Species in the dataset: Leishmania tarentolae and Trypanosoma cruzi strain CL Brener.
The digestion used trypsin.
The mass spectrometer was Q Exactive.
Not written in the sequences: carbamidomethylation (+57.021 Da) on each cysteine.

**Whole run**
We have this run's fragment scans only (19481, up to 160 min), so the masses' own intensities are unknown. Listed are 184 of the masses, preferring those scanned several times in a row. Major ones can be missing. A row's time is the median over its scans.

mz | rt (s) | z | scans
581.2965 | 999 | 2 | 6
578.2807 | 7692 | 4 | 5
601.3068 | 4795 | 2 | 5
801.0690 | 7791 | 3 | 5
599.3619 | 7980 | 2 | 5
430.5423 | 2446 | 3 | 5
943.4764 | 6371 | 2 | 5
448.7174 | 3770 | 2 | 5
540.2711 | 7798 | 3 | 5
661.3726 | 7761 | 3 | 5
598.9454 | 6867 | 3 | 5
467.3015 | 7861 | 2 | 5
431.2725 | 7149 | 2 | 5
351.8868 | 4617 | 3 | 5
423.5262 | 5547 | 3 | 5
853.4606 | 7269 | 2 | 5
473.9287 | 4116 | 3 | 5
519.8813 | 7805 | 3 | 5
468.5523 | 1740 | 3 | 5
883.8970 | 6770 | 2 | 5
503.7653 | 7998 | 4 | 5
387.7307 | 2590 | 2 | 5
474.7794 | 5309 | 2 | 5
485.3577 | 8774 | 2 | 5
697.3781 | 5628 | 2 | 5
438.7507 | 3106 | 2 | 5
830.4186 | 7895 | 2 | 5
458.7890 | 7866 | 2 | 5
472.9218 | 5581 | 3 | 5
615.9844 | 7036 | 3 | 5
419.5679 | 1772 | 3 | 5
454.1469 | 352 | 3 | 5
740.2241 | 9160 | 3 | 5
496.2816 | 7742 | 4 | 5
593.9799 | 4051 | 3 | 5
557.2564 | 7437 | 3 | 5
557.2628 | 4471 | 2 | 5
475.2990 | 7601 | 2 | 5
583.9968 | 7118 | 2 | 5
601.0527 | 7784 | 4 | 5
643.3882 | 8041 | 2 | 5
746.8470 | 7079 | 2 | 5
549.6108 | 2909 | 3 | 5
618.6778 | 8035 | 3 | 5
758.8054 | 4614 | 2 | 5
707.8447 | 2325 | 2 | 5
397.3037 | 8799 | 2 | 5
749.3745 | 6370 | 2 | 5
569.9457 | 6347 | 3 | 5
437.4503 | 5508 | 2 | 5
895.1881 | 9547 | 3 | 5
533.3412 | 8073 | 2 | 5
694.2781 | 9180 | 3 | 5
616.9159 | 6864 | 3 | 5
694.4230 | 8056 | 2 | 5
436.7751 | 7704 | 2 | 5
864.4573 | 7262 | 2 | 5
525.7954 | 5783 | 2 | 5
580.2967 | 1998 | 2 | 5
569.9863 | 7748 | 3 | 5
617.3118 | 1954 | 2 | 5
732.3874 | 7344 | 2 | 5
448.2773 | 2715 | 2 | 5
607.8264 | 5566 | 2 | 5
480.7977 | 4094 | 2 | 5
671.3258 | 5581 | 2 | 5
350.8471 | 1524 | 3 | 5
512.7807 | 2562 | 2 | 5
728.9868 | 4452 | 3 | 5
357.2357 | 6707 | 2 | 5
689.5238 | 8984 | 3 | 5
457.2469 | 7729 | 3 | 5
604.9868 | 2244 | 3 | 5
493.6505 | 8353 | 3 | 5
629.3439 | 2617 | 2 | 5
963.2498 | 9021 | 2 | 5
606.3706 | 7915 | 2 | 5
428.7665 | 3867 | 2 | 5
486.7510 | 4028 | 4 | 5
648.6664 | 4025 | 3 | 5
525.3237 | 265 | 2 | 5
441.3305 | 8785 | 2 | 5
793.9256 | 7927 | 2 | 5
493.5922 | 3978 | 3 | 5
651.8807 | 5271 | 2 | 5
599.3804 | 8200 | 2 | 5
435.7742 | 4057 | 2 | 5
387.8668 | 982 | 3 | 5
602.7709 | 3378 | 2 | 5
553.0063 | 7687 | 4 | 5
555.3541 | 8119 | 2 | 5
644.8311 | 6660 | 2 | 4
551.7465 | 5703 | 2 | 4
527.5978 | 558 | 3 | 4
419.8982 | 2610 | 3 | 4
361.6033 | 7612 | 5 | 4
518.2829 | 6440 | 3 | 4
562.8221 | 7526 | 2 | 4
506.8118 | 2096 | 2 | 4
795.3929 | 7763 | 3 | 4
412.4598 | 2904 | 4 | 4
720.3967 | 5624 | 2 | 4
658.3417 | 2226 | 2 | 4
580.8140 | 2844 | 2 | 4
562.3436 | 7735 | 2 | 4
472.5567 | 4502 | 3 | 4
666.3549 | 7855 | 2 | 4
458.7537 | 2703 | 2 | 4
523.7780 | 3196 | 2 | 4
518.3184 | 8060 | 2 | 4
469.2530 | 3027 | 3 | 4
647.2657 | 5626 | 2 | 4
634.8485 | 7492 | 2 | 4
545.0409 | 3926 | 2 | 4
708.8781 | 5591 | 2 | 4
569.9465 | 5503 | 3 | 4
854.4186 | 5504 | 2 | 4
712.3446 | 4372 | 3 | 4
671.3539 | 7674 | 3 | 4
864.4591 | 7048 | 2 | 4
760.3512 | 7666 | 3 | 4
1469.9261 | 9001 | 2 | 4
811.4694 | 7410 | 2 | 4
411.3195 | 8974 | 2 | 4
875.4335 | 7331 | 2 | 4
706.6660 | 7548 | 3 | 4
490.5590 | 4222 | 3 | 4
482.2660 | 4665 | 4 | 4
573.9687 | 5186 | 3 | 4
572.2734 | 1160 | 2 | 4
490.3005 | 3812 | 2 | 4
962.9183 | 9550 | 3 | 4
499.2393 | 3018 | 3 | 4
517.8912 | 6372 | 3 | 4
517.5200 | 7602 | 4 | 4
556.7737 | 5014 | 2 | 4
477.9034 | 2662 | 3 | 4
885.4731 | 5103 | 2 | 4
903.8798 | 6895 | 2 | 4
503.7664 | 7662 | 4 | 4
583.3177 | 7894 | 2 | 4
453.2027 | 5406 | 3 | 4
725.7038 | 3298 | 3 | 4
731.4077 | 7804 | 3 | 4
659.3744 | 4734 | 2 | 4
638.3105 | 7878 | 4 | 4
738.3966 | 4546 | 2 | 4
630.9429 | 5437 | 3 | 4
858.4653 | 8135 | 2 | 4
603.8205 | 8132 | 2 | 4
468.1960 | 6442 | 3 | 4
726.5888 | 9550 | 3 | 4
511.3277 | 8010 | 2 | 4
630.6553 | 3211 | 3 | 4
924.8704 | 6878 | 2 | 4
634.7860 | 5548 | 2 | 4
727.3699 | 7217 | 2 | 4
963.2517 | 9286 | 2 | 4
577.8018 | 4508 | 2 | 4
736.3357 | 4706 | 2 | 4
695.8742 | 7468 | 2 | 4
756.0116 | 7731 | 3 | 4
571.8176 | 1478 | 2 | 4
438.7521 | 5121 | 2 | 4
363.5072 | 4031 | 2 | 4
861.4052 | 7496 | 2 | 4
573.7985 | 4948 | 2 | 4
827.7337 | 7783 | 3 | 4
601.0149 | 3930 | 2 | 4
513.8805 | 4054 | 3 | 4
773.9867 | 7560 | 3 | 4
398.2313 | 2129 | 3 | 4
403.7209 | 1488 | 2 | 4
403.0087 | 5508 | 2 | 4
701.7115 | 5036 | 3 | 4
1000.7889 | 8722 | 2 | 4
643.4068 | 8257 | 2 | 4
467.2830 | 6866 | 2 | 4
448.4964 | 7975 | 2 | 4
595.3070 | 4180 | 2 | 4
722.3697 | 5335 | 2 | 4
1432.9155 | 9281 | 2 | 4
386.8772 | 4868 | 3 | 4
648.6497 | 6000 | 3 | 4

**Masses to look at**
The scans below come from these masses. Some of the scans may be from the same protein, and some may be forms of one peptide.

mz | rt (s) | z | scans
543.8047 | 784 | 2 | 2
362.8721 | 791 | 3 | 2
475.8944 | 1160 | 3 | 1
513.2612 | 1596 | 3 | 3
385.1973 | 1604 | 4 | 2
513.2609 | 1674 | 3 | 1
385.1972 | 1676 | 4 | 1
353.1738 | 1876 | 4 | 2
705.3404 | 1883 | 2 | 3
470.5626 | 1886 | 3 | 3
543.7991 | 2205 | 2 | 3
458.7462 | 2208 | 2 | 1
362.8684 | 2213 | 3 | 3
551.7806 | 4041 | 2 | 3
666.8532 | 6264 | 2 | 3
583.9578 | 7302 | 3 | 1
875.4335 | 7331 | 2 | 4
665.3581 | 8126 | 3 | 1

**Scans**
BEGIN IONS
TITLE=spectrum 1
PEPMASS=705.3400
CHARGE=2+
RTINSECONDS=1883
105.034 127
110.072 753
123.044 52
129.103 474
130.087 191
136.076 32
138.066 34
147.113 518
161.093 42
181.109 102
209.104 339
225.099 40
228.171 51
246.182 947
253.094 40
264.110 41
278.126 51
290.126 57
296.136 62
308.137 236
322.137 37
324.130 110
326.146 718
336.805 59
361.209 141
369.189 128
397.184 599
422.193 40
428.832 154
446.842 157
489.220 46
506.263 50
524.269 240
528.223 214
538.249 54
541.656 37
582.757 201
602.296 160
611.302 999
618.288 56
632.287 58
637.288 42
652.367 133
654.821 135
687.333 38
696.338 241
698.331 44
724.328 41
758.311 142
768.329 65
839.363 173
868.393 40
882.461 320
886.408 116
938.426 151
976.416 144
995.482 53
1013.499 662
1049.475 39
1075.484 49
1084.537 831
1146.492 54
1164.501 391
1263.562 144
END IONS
Potential peptides:
  TSHAMTEKYDVK (99%)
Peak assignments: 147.11 -> y1 | 246.18 -> y2 | 361.21 -> y3 | 524.27 -> y4 | 652.37 -> y5 | 882.46 -> y7 | 1013.50 -> y8 | 1084.54 -> y9 | 611.30 -> y10(2+) | 654.82 -> y11(2+) | 326.15 -> b3 | 397.18 -> b4 | 528.22 -> b5 | 758.31 -> b7 | 886.41 -> b8 | 1049.48 -> b9 | 1164.50 -> b10 | 582.76 -> b10(2+) | 1263.56 -> b11 | 632.29 -> b11(2+) | 129.10 -> y1-18 | 130.09 -> y1-17 | 228.17 -> y2-18 | 506.26 -> y4-18 | 995.48 -> y8-18 | 602.30 -> y10-18(2+) | 308.14 -> b3-18 | 868.39 -> b8-18 | 1146.49 -> b10-18 | 161.09 -> a2 | 369.19 -> a4 | 696.34 -> parent-18(2+) | 181.11 -> HA-28 internal | 209.10 -> HA internal | 225.10 -> SH internal | 278.13 -> SHA-18 internal | 296.14 -> SHA internal | 110.07 -> immonium H | 136.08 -> immonium Y

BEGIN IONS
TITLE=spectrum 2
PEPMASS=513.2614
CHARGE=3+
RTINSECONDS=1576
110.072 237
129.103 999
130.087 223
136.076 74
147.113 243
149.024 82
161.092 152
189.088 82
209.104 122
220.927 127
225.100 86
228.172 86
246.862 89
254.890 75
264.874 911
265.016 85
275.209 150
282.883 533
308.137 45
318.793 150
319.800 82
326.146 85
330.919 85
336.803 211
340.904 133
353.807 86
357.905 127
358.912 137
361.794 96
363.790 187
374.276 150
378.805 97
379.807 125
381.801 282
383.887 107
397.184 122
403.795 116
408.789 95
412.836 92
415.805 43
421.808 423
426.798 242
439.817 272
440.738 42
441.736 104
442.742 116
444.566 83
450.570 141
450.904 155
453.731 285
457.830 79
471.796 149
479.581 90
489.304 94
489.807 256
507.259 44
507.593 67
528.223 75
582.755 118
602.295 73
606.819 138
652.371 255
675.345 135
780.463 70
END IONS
Compared with scan 1, the neutral mass is about 128.10 Da heavier. The peaks in common include scan 1's b3, b4, b5, b10(2+) and y1. Shifted by that mass, divided by the ion's charge: scan 1's y2 to 374.28 (y3 here), y3 to 489.30 (y4 here), y4 to 652.37 (y5 here), y5 to 780.46 (y6 here), y10(2+) to 675.35 (y11(2+) here).
Potential peptides:
  TSHAMTEKYDVKK (99%)
Peak assignments: 147.11 -> y1 | 275.21 -> y2 | 374.28 -> y3 | 489.30 -> y4 | 652.37 -> y5 | 780.46 -> y6 | 606.82 -> y10(2+) | 675.35 -> y11(2+) | 450.57 -> y11(3+) | 479.58 -> y12(3+) | 189.09 -> b2 | 326.15 -> b3 | 397.18 -> b4 | 528.22 -> b5 | 582.76 -> b10(2+) | 129.10 -> y1-18 | 130.09 -> y1-17 | 308.14 -> b3-18 | 161.09 -> a2 | 507.26 -> parent-18(3+) | 110.07 -> immonium H | 136.08 -> immonium Y | 450.90 -> y11(3+)+i | 507.59 -> parent-18(3+)+i

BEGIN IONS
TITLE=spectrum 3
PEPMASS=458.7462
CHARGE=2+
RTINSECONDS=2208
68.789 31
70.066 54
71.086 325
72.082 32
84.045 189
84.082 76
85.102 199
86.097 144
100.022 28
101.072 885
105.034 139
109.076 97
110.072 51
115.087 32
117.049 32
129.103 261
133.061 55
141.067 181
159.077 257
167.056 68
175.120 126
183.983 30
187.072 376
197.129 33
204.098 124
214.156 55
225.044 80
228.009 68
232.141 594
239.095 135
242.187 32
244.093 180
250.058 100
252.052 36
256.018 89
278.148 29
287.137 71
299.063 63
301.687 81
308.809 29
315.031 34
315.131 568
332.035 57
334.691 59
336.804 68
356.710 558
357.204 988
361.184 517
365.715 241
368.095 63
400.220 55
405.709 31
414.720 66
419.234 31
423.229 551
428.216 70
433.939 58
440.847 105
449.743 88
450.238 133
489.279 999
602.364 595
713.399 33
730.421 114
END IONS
Potential peptides:
  ADQLKEGR (99%)
Peak assignments: 175.12 -> y1 | 232.14 -> y2 | 361.18 -> y3 | 489.28 -> y4 | 602.36 -> y5 | 301.69 -> y5(2+) | 730.42 -> y6 | 365.72 -> y6(2+) | 423.23 -> y7(2+) | 187.07 -> b2 | 315.13 -> b3 | 428.22 -> b4 | 713.40 -> y6-17 | 356.71 -> y6-18(2+) | 357.20 -> y6-17(2+) | 414.72 -> y7-17(2+) | 159.08 -> a2 | 287.14 -> a3 | 400.22 -> a4 | 449.74 -> parent-18(2+) | 450.24 -> parent-17(2+) | 242.19 -> LK internal | 244.09 -> DQ internal | 84.05 -> immonium E-18 | 84.08 -> immonium K-17 | 86.10 -> immonium L/I | 101.07 -> immonium Q

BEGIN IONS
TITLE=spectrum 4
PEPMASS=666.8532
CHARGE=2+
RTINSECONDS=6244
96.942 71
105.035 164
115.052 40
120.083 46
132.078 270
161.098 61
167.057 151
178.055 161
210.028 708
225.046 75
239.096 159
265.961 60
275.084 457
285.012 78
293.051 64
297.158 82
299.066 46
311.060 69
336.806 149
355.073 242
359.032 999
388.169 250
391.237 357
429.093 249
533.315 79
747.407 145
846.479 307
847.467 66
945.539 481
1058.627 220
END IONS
Potential peptides:
  NCIVVVDAAPFK (99%)
Peak assignments: 391.24 -> y3 | 533.32 -> y5 | 747.41 -> y7 | 846.48 -> y8 | 945.54 -> y9 | 1058.63 -> y10 | 275.08 -> b2 | 388.17 -> b3 | 120.08 -> immonium F

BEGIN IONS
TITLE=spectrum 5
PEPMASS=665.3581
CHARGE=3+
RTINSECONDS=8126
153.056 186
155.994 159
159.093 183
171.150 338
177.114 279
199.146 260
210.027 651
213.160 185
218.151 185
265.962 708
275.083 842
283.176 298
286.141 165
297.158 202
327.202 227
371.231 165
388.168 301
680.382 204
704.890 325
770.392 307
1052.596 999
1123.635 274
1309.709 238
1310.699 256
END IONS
Against scan 4, the neutral mass is about 661.36 Da heavier. The peaks in common include scan 4's b2 and b3. Moved by the same mass: that scan's y3 to 1052.60 (y8 here).
Potential peptides:
  NCIVVVDAAPFKLWYAK (99%)
Peak assignments: 218.15 -> y2 | 680.38 -> y5 | 1052.60 -> y8 | 1123.64 -> y9 | 1309.71 -> y11 | 704.89 -> y12(2+) | 275.08 -> b2 | 388.17 -> b3 | 171.15 -> VV-28 internal | 199.15 -> VV internal | 213.16 -> IV internal | 286.14 -> VDA internal | 159.09 -> immonium W

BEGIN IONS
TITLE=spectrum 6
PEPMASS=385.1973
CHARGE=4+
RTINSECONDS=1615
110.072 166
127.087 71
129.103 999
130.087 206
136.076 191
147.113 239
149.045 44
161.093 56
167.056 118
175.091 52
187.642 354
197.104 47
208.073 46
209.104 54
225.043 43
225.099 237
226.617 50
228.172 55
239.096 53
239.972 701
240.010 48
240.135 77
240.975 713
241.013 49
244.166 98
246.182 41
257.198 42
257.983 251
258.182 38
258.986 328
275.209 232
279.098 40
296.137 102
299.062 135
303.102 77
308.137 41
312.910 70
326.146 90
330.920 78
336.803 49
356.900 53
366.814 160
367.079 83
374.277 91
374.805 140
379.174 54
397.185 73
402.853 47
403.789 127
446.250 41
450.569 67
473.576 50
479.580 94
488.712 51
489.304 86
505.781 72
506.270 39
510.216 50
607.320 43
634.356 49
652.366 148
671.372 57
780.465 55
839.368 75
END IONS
Same neutral mass as scan 2, at another charge. Shared peaks include that scan's y1, y2, y3, y4, y5, y6, y11(3+) and y12(3+).
Potential peptides:
  TSHAMTEKYDVKK (99%)
Peak assignments: 147.11 -> y1 | 275.21 -> y2 | 374.28 -> y3 | 187.64 -> y3(2+) | 489.30 -> y4 | 652.37 -> y5 | 780.47 -> y6 | 505.78 -> y8(2+) | 450.57 -> y11(3+) | 479.58 -> y12(3+) | 326.15 -> b3 | 397.19 -> b4 | 129.10 -> y1-18 | 130.09 -> y1-17 | 257.20 -> y2-18 | 258.18 -> y2-17 | 634.36 -> y5-18 | 446.25 -> y7-18(2+) | 308.14 -> b3-18 | 379.17 -> b4-18 | 510.22 -> b5-18 | 161.09 -> a2 | 296.14 -> SHA internal | 110.07 -> immonium H | 136.08 -> immonium Y

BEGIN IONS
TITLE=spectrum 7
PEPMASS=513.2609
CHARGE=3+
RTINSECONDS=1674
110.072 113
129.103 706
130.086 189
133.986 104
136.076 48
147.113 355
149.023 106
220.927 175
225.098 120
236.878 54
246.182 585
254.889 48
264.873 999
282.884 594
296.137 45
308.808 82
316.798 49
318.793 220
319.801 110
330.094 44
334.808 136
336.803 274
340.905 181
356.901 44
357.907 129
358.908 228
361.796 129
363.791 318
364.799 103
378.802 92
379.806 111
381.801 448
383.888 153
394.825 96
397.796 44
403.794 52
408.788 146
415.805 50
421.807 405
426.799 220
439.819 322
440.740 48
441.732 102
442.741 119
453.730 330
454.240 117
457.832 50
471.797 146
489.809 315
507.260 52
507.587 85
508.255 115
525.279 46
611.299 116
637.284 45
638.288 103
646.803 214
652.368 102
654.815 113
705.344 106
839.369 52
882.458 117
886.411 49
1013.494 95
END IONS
Relative to scan 1, the neutral mass is about 128.10 Da heavier. Shared peaks include scan 1's y1, y2, y5, y7, y8, y10(2+) and y11(2+). Moved by the same mass, divided by the ion's charge: that scan's b3 to 454.24 (b4 here), b4 to 525.28 (b5 here), b7 to 886.41 (b8 here), b10(2+) to 646.80 (b11(2+) here).
Potential peptides:
  KTSHAMTEKYDVK (99%)
Peak assignments: 147.11 -> y1 | 246.18 -> y2 | 652.37 -> y5 | 882.46 -> y7 | 441.73 -> y7(2+) | 1013.49 -> y8 | 507.26 -> y8(2+) | 611.30 -> y10(2+) | 654.82 -> y11(2+) | 705.34 -> y12(2+) | 454.24 -> b4 | 525.28 -> b5 | 886.41 -> b8 | 646.80 -> b11(2+) | 129.10 -> y1-18 | 130.09 -> y1-17 | 508.26 -> b5-17 | 638.29 -> b11-17(2+) | 507.59 -> parent-17(3+) | 296.14 -> SHA internal | 110.07 -> immonium H | 136.08 -> immonium Y

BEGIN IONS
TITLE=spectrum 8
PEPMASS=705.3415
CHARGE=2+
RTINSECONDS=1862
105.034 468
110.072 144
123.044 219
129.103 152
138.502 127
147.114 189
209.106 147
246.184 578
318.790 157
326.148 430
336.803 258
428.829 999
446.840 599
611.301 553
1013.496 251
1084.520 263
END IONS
The same precursor as scan 1 and at about the same time. The peaks in common include scan 1's b3, y1, y2, y8, y9 and y10(2+).
Potential peptides:
  TSHAMTEKYDVK (90%)
Peak assignments: 147.11 -> y1 | 246.18 -> y2 | 1013.50 -> y8 | 1084.52 -> y9 | 611.30 -> y10(2+) | 326.15 -> b3 | 129.10 -> y1-18 | 209.11 -> HA internal | 110.07 -> immonium H

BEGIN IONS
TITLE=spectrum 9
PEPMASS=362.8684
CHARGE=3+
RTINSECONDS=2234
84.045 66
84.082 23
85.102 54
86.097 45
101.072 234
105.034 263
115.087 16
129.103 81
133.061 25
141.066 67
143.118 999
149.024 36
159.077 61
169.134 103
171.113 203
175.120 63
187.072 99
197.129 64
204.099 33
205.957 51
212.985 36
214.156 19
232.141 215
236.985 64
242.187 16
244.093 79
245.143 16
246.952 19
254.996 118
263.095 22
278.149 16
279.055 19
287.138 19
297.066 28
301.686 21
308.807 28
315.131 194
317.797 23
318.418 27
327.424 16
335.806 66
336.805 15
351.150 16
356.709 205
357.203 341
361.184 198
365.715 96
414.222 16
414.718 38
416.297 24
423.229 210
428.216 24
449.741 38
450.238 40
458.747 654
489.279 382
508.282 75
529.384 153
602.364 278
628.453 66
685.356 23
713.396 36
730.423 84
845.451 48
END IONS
Relative to scan 3, this peptide measures about 170.11 Da heavier. The peaks in common include scan 3's y2, y3, y4, y5, y5(2+), y6, y6(2+) and y7(2+).
Potential peptides:
  AVADQLKEGR (99%)
Peak assignments: 175.12 -> y1 | 232.14 -> y2 | 361.18 -> y3 | 489.28 -> y4 | 245.14 -> y4(2+) | 602.36 -> y5 | 301.69 -> y5(2+) | 730.42 -> y6 | 365.72 -> y6(2+) | 845.45 -> y7 | 423.23 -> y7(2+) | 458.75 -> y8(2+) | 508.28 -> y9(2+) | 171.11 -> b2 | 713.40 -> y6-17 | 356.71 -> y6-18(2+) | 357.20 -> y6-17(2+) | 414.22 -> y7-18(2+) | 414.72 -> y7-17(2+) | 449.74 -> y8-18(2+) | 450.24 -> y8-17(2+) | 143.12 -> a2 | 214.16 -> a3 | 159.08 -> AD-28 internal | 187.07 -> AD internal | 242.19 -> LK internal | 244.09 -> DQ internal | 315.13 -> ADQ internal | 428.22 -> ADQL internal | 84.05 -> immonium E-18 | 84.08 -> immonium K-17 | 86.10 -> immonium L/I | 101.07 -> immonium Q

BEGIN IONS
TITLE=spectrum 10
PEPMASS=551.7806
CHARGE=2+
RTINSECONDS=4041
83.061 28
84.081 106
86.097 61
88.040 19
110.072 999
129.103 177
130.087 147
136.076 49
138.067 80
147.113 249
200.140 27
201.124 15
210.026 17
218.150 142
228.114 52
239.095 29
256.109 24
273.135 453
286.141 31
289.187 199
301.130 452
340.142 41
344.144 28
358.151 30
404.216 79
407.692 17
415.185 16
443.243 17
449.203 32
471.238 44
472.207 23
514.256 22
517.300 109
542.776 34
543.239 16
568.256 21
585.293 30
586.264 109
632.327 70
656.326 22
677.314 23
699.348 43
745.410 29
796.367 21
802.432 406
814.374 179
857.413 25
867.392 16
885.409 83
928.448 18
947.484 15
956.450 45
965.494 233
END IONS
Potential peptides:
  HYGIDLDAAK (50%)
  HYGIDIDAAK (50%)
Mass alone cannot separate the I and L versions.
Peak assignments, assuming the first: 147.11 -> y1 | 218.15 -> y2 | 289.19 -> y3 | 404.22 -> y4 | 517.30 -> y5 | 632.33 -> y6 | 745.41 -> y7 | 802.43 -> y8 | 965.49 -> y9 | 301.13 -> b2 | 358.15 -> b3 | 471.24 -> b4 | 586.26 -> b5 | 699.35 -> b6 | 814.37 -> b7 | 407.69 -> b7(2+) | 885.41 -> b8 | 956.45 -> b9 | 129.10 -> y1-18 | 130.09 -> y1-17 | 200.14 -> y2-18 | 201.12 -> y2-17 | 947.48 -> y9-18 | 340.14 -> b3-18 | 568.26 -> b5-18 | 796.37 -> b7-18 | 273.14 -> a2 | 443.24 -> a4 | 857.41 -> a8 | 542.78 -> parent-18(2+) | 286.14 -> GID internal | 344.14 -> DLD internal | 415.19 -> DLDA internal | 449.20 -> YGID internal | 84.08 -> immonium K-17 | 86.10 -> immonium L/I | 88.04 -> immonium D | 110.07 -> immonium H | 136.08 -> immonium Y

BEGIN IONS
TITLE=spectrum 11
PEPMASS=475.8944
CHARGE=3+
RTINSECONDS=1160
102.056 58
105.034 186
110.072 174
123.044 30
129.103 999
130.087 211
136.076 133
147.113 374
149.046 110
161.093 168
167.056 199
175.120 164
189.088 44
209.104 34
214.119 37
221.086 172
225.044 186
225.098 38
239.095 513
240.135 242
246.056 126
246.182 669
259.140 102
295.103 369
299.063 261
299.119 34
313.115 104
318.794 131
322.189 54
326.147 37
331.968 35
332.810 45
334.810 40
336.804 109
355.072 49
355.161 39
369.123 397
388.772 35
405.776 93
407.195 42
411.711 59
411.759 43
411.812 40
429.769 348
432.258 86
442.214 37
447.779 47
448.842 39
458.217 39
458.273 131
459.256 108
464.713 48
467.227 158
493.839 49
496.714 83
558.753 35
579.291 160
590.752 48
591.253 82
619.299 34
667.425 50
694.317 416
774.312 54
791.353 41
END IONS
Against scan 8, the neutral mass is about 15.99 Da heavier. The peaks in common include scan 8's b3, y1 and y2. Shifted by that mass, divided by the ion's charge: that scan's y10(2+) to 619.30.
Potential peptides:
  TSHAM[Oxidation]TEKYDVK (90%)
Peak assignments: 147.11 -> y1 | 246.18 -> y2 | 619.30 -> y10(2+) | 442.21 -> y11(3+) | 189.09 -> b2 | 326.15 -> b3 | 774.31 -> b7 | 590.75 -> b10(2+) | 129.10 -> y1-18 | 130.09 -> y1-17 | 161.09 -> a2 | 407.20 -> KYD internal | 102.06 -> immonium E | 110.07 -> immonium H | 136.08 -> immonium Y

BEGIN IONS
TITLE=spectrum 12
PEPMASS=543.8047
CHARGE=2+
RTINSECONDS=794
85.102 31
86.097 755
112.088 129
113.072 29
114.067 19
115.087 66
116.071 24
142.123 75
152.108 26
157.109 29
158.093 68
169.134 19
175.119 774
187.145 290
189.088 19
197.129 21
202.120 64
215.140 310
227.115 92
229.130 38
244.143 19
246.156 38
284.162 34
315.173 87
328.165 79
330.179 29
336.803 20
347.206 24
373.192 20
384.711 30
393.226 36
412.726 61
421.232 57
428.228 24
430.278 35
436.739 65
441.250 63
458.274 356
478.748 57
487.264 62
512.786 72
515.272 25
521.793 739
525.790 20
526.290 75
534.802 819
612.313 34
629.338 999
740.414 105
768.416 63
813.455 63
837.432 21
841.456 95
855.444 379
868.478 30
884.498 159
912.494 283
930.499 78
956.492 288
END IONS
Potential peptides:
  ITSRPGQTAR (99%)
Peak assignments: 175.12 -> y1 | 246.16 -> y2 | 347.21 -> y3 | 629.34 -> y6 | 315.17 -> y6(2+) | 393.23 -> y7(2+) | 436.74 -> y8(2+) | 487.26 -> y9(2+) | 215.14 -> b2 | 458.27 -> b4 | 740.41 -> b7 | 841.46 -> b8 | 421.23 -> b8(2+) | 912.49 -> b9 | 157.11 -> y1-18 | 158.09 -> y1-17 | 229.13 -> y2-17 | 330.18 -> y3-17 | 612.31 -> y6-17 | 768.42 -> y7-17 | 384.71 -> y7-17(2+) | 855.44 -> y8-17 | 428.23 -> y8-17(2+) | 956.49 -> y9-17 | 478.75 -> y9-17(2+) | 197.13 -> b2-18 | 284.16 -> b3-18 | 441.25 -> b4-17 | 187.15 -> a2 | 430.28 -> a4 | 813.46 -> a8 | 884.50 -> a9 | 534.80 -> parent-18(2+) | 189.09 -> TS internal | 244.14 -> SR internal | 86.10 -> immonium L/I | 112.09 -> immonium R-17

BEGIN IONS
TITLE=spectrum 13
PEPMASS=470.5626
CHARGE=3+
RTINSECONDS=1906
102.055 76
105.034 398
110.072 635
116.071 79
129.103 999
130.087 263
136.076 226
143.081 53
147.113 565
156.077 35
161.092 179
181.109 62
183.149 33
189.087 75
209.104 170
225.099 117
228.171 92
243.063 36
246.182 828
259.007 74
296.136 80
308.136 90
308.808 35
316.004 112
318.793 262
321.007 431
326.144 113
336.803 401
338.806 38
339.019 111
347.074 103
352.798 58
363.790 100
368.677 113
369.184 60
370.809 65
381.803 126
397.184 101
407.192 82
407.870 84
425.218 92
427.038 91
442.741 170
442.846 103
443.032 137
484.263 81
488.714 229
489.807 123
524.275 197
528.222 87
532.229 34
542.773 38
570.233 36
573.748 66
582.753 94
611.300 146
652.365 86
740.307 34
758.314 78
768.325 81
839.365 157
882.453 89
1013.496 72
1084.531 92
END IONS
Same neutral mass as scan 1, in a different charge state and at about the same time. The peaks in common include that scan's y1, y2, y4, y5, y7, y8, y9 and y10(2+).
Potential peptides:
  TSHAMTEKYDVK (99%)
Peak assignments: 147.11 -> y1 | 246.18 -> y2 | 181.11 -> y3(2+) | 524.28 -> y4 | 652.37 -> y5 | 882.45 -> y7 | 1013.50 -> y8 | 1084.53 -> y9 | 542.77 -> y9(2+) | 611.30 -> y10(2+) | 407.87 -> y10(3+) | 189.09 -> b2 | 326.14 -> b3 | 397.18 -> b4 | 528.22 -> b5 | 758.31 -> b7 | 582.75 -> b10(2+) | 129.10 -> y1-18 | 130.09 -> y1-17 | 228.17 -> y2-18 | 308.14 -> b3-18 | 740.31 -> b7-18 | 573.75 -> b10-18(2+) | 161.09 -> a2 | 209.10 -> HA internal | 225.10 -> SH internal | 296.14 -> SHA internal | 407.19 -> KYD internal | 102.06 -> immonium E | 110.07 -> immonium H | 136.08 -> immonium Y

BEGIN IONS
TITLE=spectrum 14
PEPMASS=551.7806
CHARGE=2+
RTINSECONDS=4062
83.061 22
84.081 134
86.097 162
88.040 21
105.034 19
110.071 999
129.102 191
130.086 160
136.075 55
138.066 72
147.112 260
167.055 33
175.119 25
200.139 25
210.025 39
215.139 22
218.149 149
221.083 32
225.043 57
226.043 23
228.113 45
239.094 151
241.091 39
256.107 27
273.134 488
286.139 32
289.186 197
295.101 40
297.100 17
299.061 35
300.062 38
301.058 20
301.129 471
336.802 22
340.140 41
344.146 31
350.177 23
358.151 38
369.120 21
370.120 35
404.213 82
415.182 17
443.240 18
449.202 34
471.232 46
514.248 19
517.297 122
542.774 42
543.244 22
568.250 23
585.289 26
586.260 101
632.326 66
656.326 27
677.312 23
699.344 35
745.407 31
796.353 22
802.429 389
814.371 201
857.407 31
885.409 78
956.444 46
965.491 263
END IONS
Potential peptides:
  HYGIDLDAAK (50%)
  HYGIDIDAAK (50%)
Mass alone cannot separate the I and L versions.
Peak assignments, assuming the first: 147.11 -> y1 | 218.15 -> y2 | 289.19 -> y3 | 404.21 -> y4 | 517.30 -> y5 | 632.33 -> y6 | 745.41 -> y7 | 802.43 -> y8 | 965.49 -> y9 | 301.13 -> b2 | 358.15 -> b3 | 471.23 -> b4 | 586.26 -> b5 | 699.34 -> b6 | 350.18 -> b6(2+) | 814.37 -> b7 | 885.41 -> b8 | 956.44 -> b9 | 129.10 -> y1-18 | 130.09 -> y1-17 | 200.14 -> y2-18 | 340.14 -> b3-18 | 568.25 -> b5-18 | 796.35 -> b7-18 | 273.13 -> a2 | 443.24 -> a4 | 857.41 -> a8 | 542.77 -> parent-18(2+) | 286.14 -> GID internal | 344.15 -> DLD internal | 415.18 -> DLDA internal | 449.20 -> YGID internal | 84.08 -> immonium K-17 | 86.10 -> immonium L/I | 88.04 -> immonium D | 110.07 -> immonium H | 136.08 -> immonium Y

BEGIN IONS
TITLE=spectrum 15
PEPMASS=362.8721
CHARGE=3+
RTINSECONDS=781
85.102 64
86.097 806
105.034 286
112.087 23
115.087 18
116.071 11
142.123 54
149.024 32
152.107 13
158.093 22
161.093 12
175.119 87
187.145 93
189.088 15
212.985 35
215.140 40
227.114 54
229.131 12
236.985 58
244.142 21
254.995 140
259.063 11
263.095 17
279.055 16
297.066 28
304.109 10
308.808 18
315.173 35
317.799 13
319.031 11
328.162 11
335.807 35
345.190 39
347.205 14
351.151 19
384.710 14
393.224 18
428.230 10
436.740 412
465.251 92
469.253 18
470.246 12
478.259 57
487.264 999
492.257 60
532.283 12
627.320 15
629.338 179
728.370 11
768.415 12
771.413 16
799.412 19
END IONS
Same neutral mass as scan 12, at another charge and at about the same time. Recurring here: scan 12's b2, y1, y3, y6, y6(2+), y7(2+), y8(2+) and y9(2+).
Potential peptides:
  ITSRPGQTAR (99%)
Peak assignments: 175.12 -> y1 | 347.21 -> y3 | 532.28 -> y5 | 629.34 -> y6 | 315.17 -> y6(2+) | 393.22 -> y7(2+) | 436.74 -> y8(2+) | 487.26 -> y9(2+) | 215.14 -> b2 | 158.09 -> y1-17 | 229.13 -> y2-17 | 768.42 -> y7-17 | 384.71 -> y7-17(2+) | 428.23 -> y8-17(2+) | 478.26 -> y9-18(2+) | 187.15 -> a2 | 161.09 -> TS-28 internal | 189.09 -> TS internal | 244.14 -> SR internal | 345.19 -> TSR internal | 86.10 -> immonium L/I | 112.09 -> immonium R-17

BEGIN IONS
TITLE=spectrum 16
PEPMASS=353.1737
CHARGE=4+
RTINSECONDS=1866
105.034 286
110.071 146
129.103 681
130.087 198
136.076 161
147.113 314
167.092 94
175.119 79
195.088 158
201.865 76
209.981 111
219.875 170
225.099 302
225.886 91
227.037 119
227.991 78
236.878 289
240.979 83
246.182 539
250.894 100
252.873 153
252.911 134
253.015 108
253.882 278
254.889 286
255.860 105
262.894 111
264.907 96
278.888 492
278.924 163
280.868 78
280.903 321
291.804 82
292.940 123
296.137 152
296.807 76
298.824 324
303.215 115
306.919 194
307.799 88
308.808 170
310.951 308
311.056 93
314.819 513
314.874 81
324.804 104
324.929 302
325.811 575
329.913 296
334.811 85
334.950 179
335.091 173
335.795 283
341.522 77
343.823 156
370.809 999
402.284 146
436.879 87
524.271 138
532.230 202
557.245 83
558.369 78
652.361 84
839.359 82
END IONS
Same neutral mass as scan 1, in a different charge state and at about the same time. The peaks in common include that scan's y1, y2, y4 and y5.
Potential peptides:
  TSHAMTEKYDVK (90%)
Peak assignments: 147.11 -> y1 | 246.18 -> y2 | 524.27 -> y4 | 652.36 -> y5 | 436.88 -> y11(3+) | 296.14 -> b8(3+) | 129.10 -> y1-18 | 130.09 -> y1-17 | 110.07 -> immonium H | 136.08 -> immonium Y

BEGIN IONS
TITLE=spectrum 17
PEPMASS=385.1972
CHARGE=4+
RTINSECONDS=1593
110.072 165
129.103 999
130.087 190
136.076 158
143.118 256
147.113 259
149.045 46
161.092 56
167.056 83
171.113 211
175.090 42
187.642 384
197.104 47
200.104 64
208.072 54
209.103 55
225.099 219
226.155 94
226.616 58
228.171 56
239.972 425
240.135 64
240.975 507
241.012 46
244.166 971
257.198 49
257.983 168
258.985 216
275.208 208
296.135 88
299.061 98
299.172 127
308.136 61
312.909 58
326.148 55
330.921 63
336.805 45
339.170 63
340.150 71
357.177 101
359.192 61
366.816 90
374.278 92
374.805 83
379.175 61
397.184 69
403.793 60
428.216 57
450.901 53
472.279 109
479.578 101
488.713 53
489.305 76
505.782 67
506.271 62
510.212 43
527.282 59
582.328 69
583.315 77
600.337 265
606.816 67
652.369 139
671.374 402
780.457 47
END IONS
Same precursor as scan 6 and at about the same time. Shared peaks include that scan's y2, y3, y3(2+), y4, y5, y6, y8(2+) and y12(3+).
Potential peptides:
  TSHAMTEKYDVKK (99%)
Peak assignments: 147.11 -> y1 | 275.21 -> y2 | 374.28 -> y3 | 187.64 -> y3(2+) | 489.31 -> y4 | 652.37 -> y5 | 780.46 -> y6 | 505.78 -> y8(2+) | 606.82 -> y10(2+) | 479.58 -> y12(3+) | 326.15 -> b3 | 397.18 -> b4 | 129.10 -> y1-18 | 130.09 -> y1-17 | 257.20 -> y2-18 | 472.28 -> y4-17 | 308.14 -> b3-18 | 379.18 -> b4-18 | 510.21 -> b5-18 | 161.09 -> a2 | 296.14 -> SHA internal | 110.07 -> immonium H | 136.08 -> immonium Y
Likely co-fragmented peptide: VAQIDPK (2+), giving 171.11 -> b2 | 244.17 -> y2 | 299.17 -> b3 | 359.19 -> y3 | 527.28 -> b5 | 600.34 -> y5 | 671.37 -> y6

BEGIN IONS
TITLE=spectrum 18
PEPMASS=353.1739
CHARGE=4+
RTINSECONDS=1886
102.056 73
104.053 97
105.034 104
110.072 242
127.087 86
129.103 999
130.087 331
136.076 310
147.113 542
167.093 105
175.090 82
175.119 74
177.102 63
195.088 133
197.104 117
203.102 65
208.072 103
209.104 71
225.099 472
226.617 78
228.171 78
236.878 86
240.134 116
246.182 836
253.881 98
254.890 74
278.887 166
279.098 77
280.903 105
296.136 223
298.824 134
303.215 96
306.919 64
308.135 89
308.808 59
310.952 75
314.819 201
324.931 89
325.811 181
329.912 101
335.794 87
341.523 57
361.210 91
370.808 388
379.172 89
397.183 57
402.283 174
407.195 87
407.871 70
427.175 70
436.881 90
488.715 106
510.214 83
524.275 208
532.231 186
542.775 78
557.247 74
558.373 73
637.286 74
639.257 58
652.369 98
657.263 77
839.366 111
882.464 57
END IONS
The same neutral mass as scan 13, at another charge and at about the same time. The peaks in common include scan 13's b4, y1, y2, y4, y5, y7, y9(2+) and y10(3+).
Potential peptides:
  TSHAMTEKYDVK (99%)
Peak assignments: 147.11 -> y1 | 246.18 -> y2 | 361.21 -> y3 | 524.28 -> y4 | 652.37 -> y5 | 882.46 -> y7 | 542.78 -> y9(2+) | 407.87 -> y10(3+) | 436.88 -> y11(3+) | 397.18 -> b4 | 129.10 -> y1-18 | 130.09 -> y1-17 | 228.17 -> y2-18 | 308.14 -> b3-18 | 379.17 -> b4-18 | 510.21 -> b5-18 | 296.14 -> SHA internal | 407.20 -> KYD internal | 427.18 -> SHAM internal | 102.06 -> immonium E | 104.05 -> immonium M | 110.07 -> immonium H | 136.08 -> immonium Y

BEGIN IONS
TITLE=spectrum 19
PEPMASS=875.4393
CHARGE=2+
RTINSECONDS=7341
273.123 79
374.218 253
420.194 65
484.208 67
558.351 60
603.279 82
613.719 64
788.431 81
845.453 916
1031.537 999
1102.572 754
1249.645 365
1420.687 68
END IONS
Potential peptides:
  LDTGNFAWGTEAIAQR (90%)
Peak assignments: 374.22 -> y3 | 788.43 -> y7 | 845.45 -> y8 | 1031.54 -> y9 | 1102.57 -> y10 | 1249.65 -> y11 | 484.21 -> b5-17 | 273.12 -> TGN internal | 420.19 -> TGNF internal

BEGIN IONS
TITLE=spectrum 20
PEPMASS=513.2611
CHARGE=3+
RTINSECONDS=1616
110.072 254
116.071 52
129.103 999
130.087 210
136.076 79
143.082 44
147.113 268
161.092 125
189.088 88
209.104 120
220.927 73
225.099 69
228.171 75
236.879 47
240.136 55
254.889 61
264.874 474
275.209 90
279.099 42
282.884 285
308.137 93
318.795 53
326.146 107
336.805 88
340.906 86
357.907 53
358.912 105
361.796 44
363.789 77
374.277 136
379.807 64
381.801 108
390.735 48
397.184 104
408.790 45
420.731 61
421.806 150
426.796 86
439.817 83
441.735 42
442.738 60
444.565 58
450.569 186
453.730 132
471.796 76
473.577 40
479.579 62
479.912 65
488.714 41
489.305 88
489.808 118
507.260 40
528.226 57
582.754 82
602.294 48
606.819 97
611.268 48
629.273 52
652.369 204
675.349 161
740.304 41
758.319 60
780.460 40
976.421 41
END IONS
The same precursor as scan 2. Shared peaks include scan 2's y3, y4, y5, y6, y10(2+), y11(2+), y11(3+) and y12(3+).
Potential peptides:
  TSHAMTEKYDVKK (99%)
Peak assignments: 147.11 -> y1 | 275.21 -> y2 | 374.28 -> y3 | 489.31 -> y4 | 652.37 -> y5 | 780.46 -> y6 | 390.74 -> y6(2+) | 606.82 -> y10(2+) | 675.35 -> y11(2+) | 450.57 -> y11(3+) | 479.58 -> y12(3+) | 189.09 -> b2 | 326.15 -> b3 | 397.18 -> b4 | 528.23 -> b5 | 629.27 -> b6 | 758.32 -> b7 | 582.75 -> b10(2+) | 129.10 -> y1-18 | 130.09 -> y1-17 | 308.14 -> b3-18 | 611.27 -> b6-18 | 740.30 -> b7-18 | 161.09 -> a2 | 507.26 -> parent-18(3+) | 110.07 -> immonium H | 136.08 -> immonium Y | 479.91 -> y12(3+)+i

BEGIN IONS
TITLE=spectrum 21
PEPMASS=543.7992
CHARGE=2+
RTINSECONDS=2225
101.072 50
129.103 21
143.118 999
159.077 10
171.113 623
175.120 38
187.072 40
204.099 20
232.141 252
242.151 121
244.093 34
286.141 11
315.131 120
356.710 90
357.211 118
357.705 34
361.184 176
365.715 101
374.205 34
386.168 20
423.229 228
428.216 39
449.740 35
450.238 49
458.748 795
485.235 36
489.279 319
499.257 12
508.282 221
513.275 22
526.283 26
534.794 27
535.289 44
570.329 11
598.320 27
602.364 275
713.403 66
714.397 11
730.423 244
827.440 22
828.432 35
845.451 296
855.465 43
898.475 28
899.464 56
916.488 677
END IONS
Same neutral mass as scan 9, at another charge and at about the same time. Shared peaks include that scan's y4, y5, y6, y6(2+), y7, y7(2+), y8(2+) and y9(2+).
Potential peptides:
  AVADQLKEGR (99%)
Peak assignments: 175.12 -> y1 | 232.14 -> y2 | 361.18 -> y3 | 489.28 -> y4 | 602.36 -> y5 | 730.42 -> y6 | 365.72 -> y6(2+) | 845.45 -> y7 | 423.23 -> y7(2+) | 916.49 -> y8 | 458.75 -> y8(2+) | 508.28 -> y9(2+) | 171.11 -> b2 | 242.15 -> b3 | 485.24 -> b5 | 598.32 -> b6 | 855.47 -> b8 | 713.40 -> y6-17 | 356.71 -> y6-18(2+) | 827.44 -> y7-18 | 828.43 -> y7-17 | 898.48 -> y8-18 | 899.46 -> y8-17 | 449.74 -> y8-18(2+) | 450.24 -> y8-17(2+) | 143.12 -> a2 | 570.33 -> a6 | 534.79 -> parent-18(2+) | 535.29 -> parent-17(2+) | 159.08 -> AD-28 internal | 187.07 -> AD internal | 244.09 -> DQ internal | 286.14 -> VAD internal | 315.13 -> ADQ internal | 428.22 -> ADQL internal | 101.07 -> immonium Q

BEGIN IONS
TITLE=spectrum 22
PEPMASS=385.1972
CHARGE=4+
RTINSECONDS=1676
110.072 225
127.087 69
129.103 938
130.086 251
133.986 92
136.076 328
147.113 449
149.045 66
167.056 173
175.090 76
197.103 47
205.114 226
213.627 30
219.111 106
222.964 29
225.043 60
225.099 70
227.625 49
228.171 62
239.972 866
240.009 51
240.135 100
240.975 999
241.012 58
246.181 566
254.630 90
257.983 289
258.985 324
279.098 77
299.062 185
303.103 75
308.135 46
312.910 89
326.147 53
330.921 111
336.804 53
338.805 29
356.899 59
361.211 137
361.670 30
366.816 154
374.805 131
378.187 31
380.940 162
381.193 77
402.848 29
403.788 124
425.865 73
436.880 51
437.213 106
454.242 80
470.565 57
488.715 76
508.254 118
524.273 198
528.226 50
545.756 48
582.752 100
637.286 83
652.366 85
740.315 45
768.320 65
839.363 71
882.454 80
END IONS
Same neutral mass as scan 7, at another charge and at about the same time. Shared peaks include scan 7's b4, y1, y2, y5 and y7.
Potential peptides:
  KTSHAMTEKYDVK (99%)
Peak assignments: 147.11 -> y1 | 246.18 -> y2 | 361.21 -> y3 | 524.27 -> y4 | 652.37 -> y5 | 882.45 -> y7 | 436.88 -> y11(3+) | 470.57 -> y12(3+) | 454.24 -> b4 | 227.63 -> b4(2+) | 129.10 -> y1-18 | 130.09 -> y1-17 | 228.17 -> y2-18 | 437.21 -> b4-17 | 219.11 -> b4-17(2+) | 508.25 -> b5-17 | 254.63 -> b5-17(2+) | 380.94 -> parent-17(4+) | 308.14 -> TSH-18 internal | 326.15 -> TSH internal | 110.07 -> immonium H | 136.08 -> immonium Y | 381.19 -> parent-17(4+)+i

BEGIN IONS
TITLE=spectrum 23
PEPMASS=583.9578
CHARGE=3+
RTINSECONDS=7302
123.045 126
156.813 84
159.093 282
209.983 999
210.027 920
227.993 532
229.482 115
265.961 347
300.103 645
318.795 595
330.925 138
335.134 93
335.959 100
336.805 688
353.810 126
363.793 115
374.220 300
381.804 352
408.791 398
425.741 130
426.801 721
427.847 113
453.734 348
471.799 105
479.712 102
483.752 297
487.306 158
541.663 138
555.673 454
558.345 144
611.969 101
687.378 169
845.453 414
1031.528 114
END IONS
The same neutral mass as scan 19, in a different charge state. The peaks in common include scan 19's y3, y8 and y9.
Potential peptides:
  LDTGNFAWGTEAIAQR (90%)
Peak assignments: 374.22 -> y3 | 487.31 -> y4 | 558.35 -> y5 | 687.38 -> y6 | 845.45 -> y8 | 1031.53 -> y9 | 159.09 -> immonium W

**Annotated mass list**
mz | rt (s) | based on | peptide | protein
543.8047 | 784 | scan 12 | ITSRPGQTAR | 40S ribosomal protein S8 (Q4CLV0)
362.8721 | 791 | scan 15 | ITSRPGQTAR | 40S ribosomal protein S8 (Q4CLV0)
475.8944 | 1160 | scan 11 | TSHAM[Oxidation]TEKYDVK | 40S ribosomal protein S8 (Q4CLV0)
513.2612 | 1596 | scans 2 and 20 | TSHAMTEKYDVKK | 40S ribosomal protein S8 (Q4CLV0)
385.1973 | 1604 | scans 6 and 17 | TSHAMTEKYDVKK | 40S ribosomal protein S8 (Q4CLV0)
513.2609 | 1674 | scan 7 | KTSHAMTEKYDVK | 40S ribosomal protein S8 (Q4CLV0)
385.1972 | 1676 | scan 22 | KTSHAMTEKYDVK | 40S ribosomal protein S8 (Q4CLV0)
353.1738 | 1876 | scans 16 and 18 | TSHAMTEKYDVK | 40S ribosomal protein S8 (Q4CLV0)
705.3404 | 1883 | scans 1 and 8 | TSHAMTEKYDVK | 40S ribosomal protein S8 (Q4CLV0)
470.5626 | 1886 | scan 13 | TSHAMTEKYDVK | 40S ribosomal protein S8 (Q4CLV0)
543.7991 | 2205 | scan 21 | AVADQLKEGR | 40S ribosomal protein S8 (Q4CLV0)
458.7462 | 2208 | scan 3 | ADQLKEGR | 40S ribosomal protein S8 (Q4CLV0)
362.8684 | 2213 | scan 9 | AVADQLKEGR | 40S ribosomal protein S8 (Q4CLV0)
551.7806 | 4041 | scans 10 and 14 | HYGIDLDAAK (I or L uncertain) | 40S ribosomal protein S8 (Q4CLV0)
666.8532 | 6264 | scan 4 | NCIVVVDAAPFK | 40S ribosomal protein S8 (Q4CLV0)
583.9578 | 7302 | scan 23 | LDTGNFAWGTEAIAQR | 40S ribosomal protein S8 (Q4CLV0)
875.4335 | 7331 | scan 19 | LDTGNFAWGTEAIAQR | 40S ribosomal protein S8 (Q4CLV0)
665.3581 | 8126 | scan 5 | NCIVVVDAAPFKLWYAK | 40S ribosomal protein S8 (Q4CLV0)

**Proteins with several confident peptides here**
- Scans 1, 2, 3, 4, 5, 6, 7, 8, 9, 10, 11, 12, 13, 14, 15, 16, 17, 18, 19, 20, 21, 22 and 23: 10 peptides of 40S ribosomal protein S8 (Tc00.1047053511069.10, Q4CLV0, Trypanosoma cruzi). These scans cover residues 103-118, 142-168, 184-197, 218-227 and 232-241 of its 264 residues.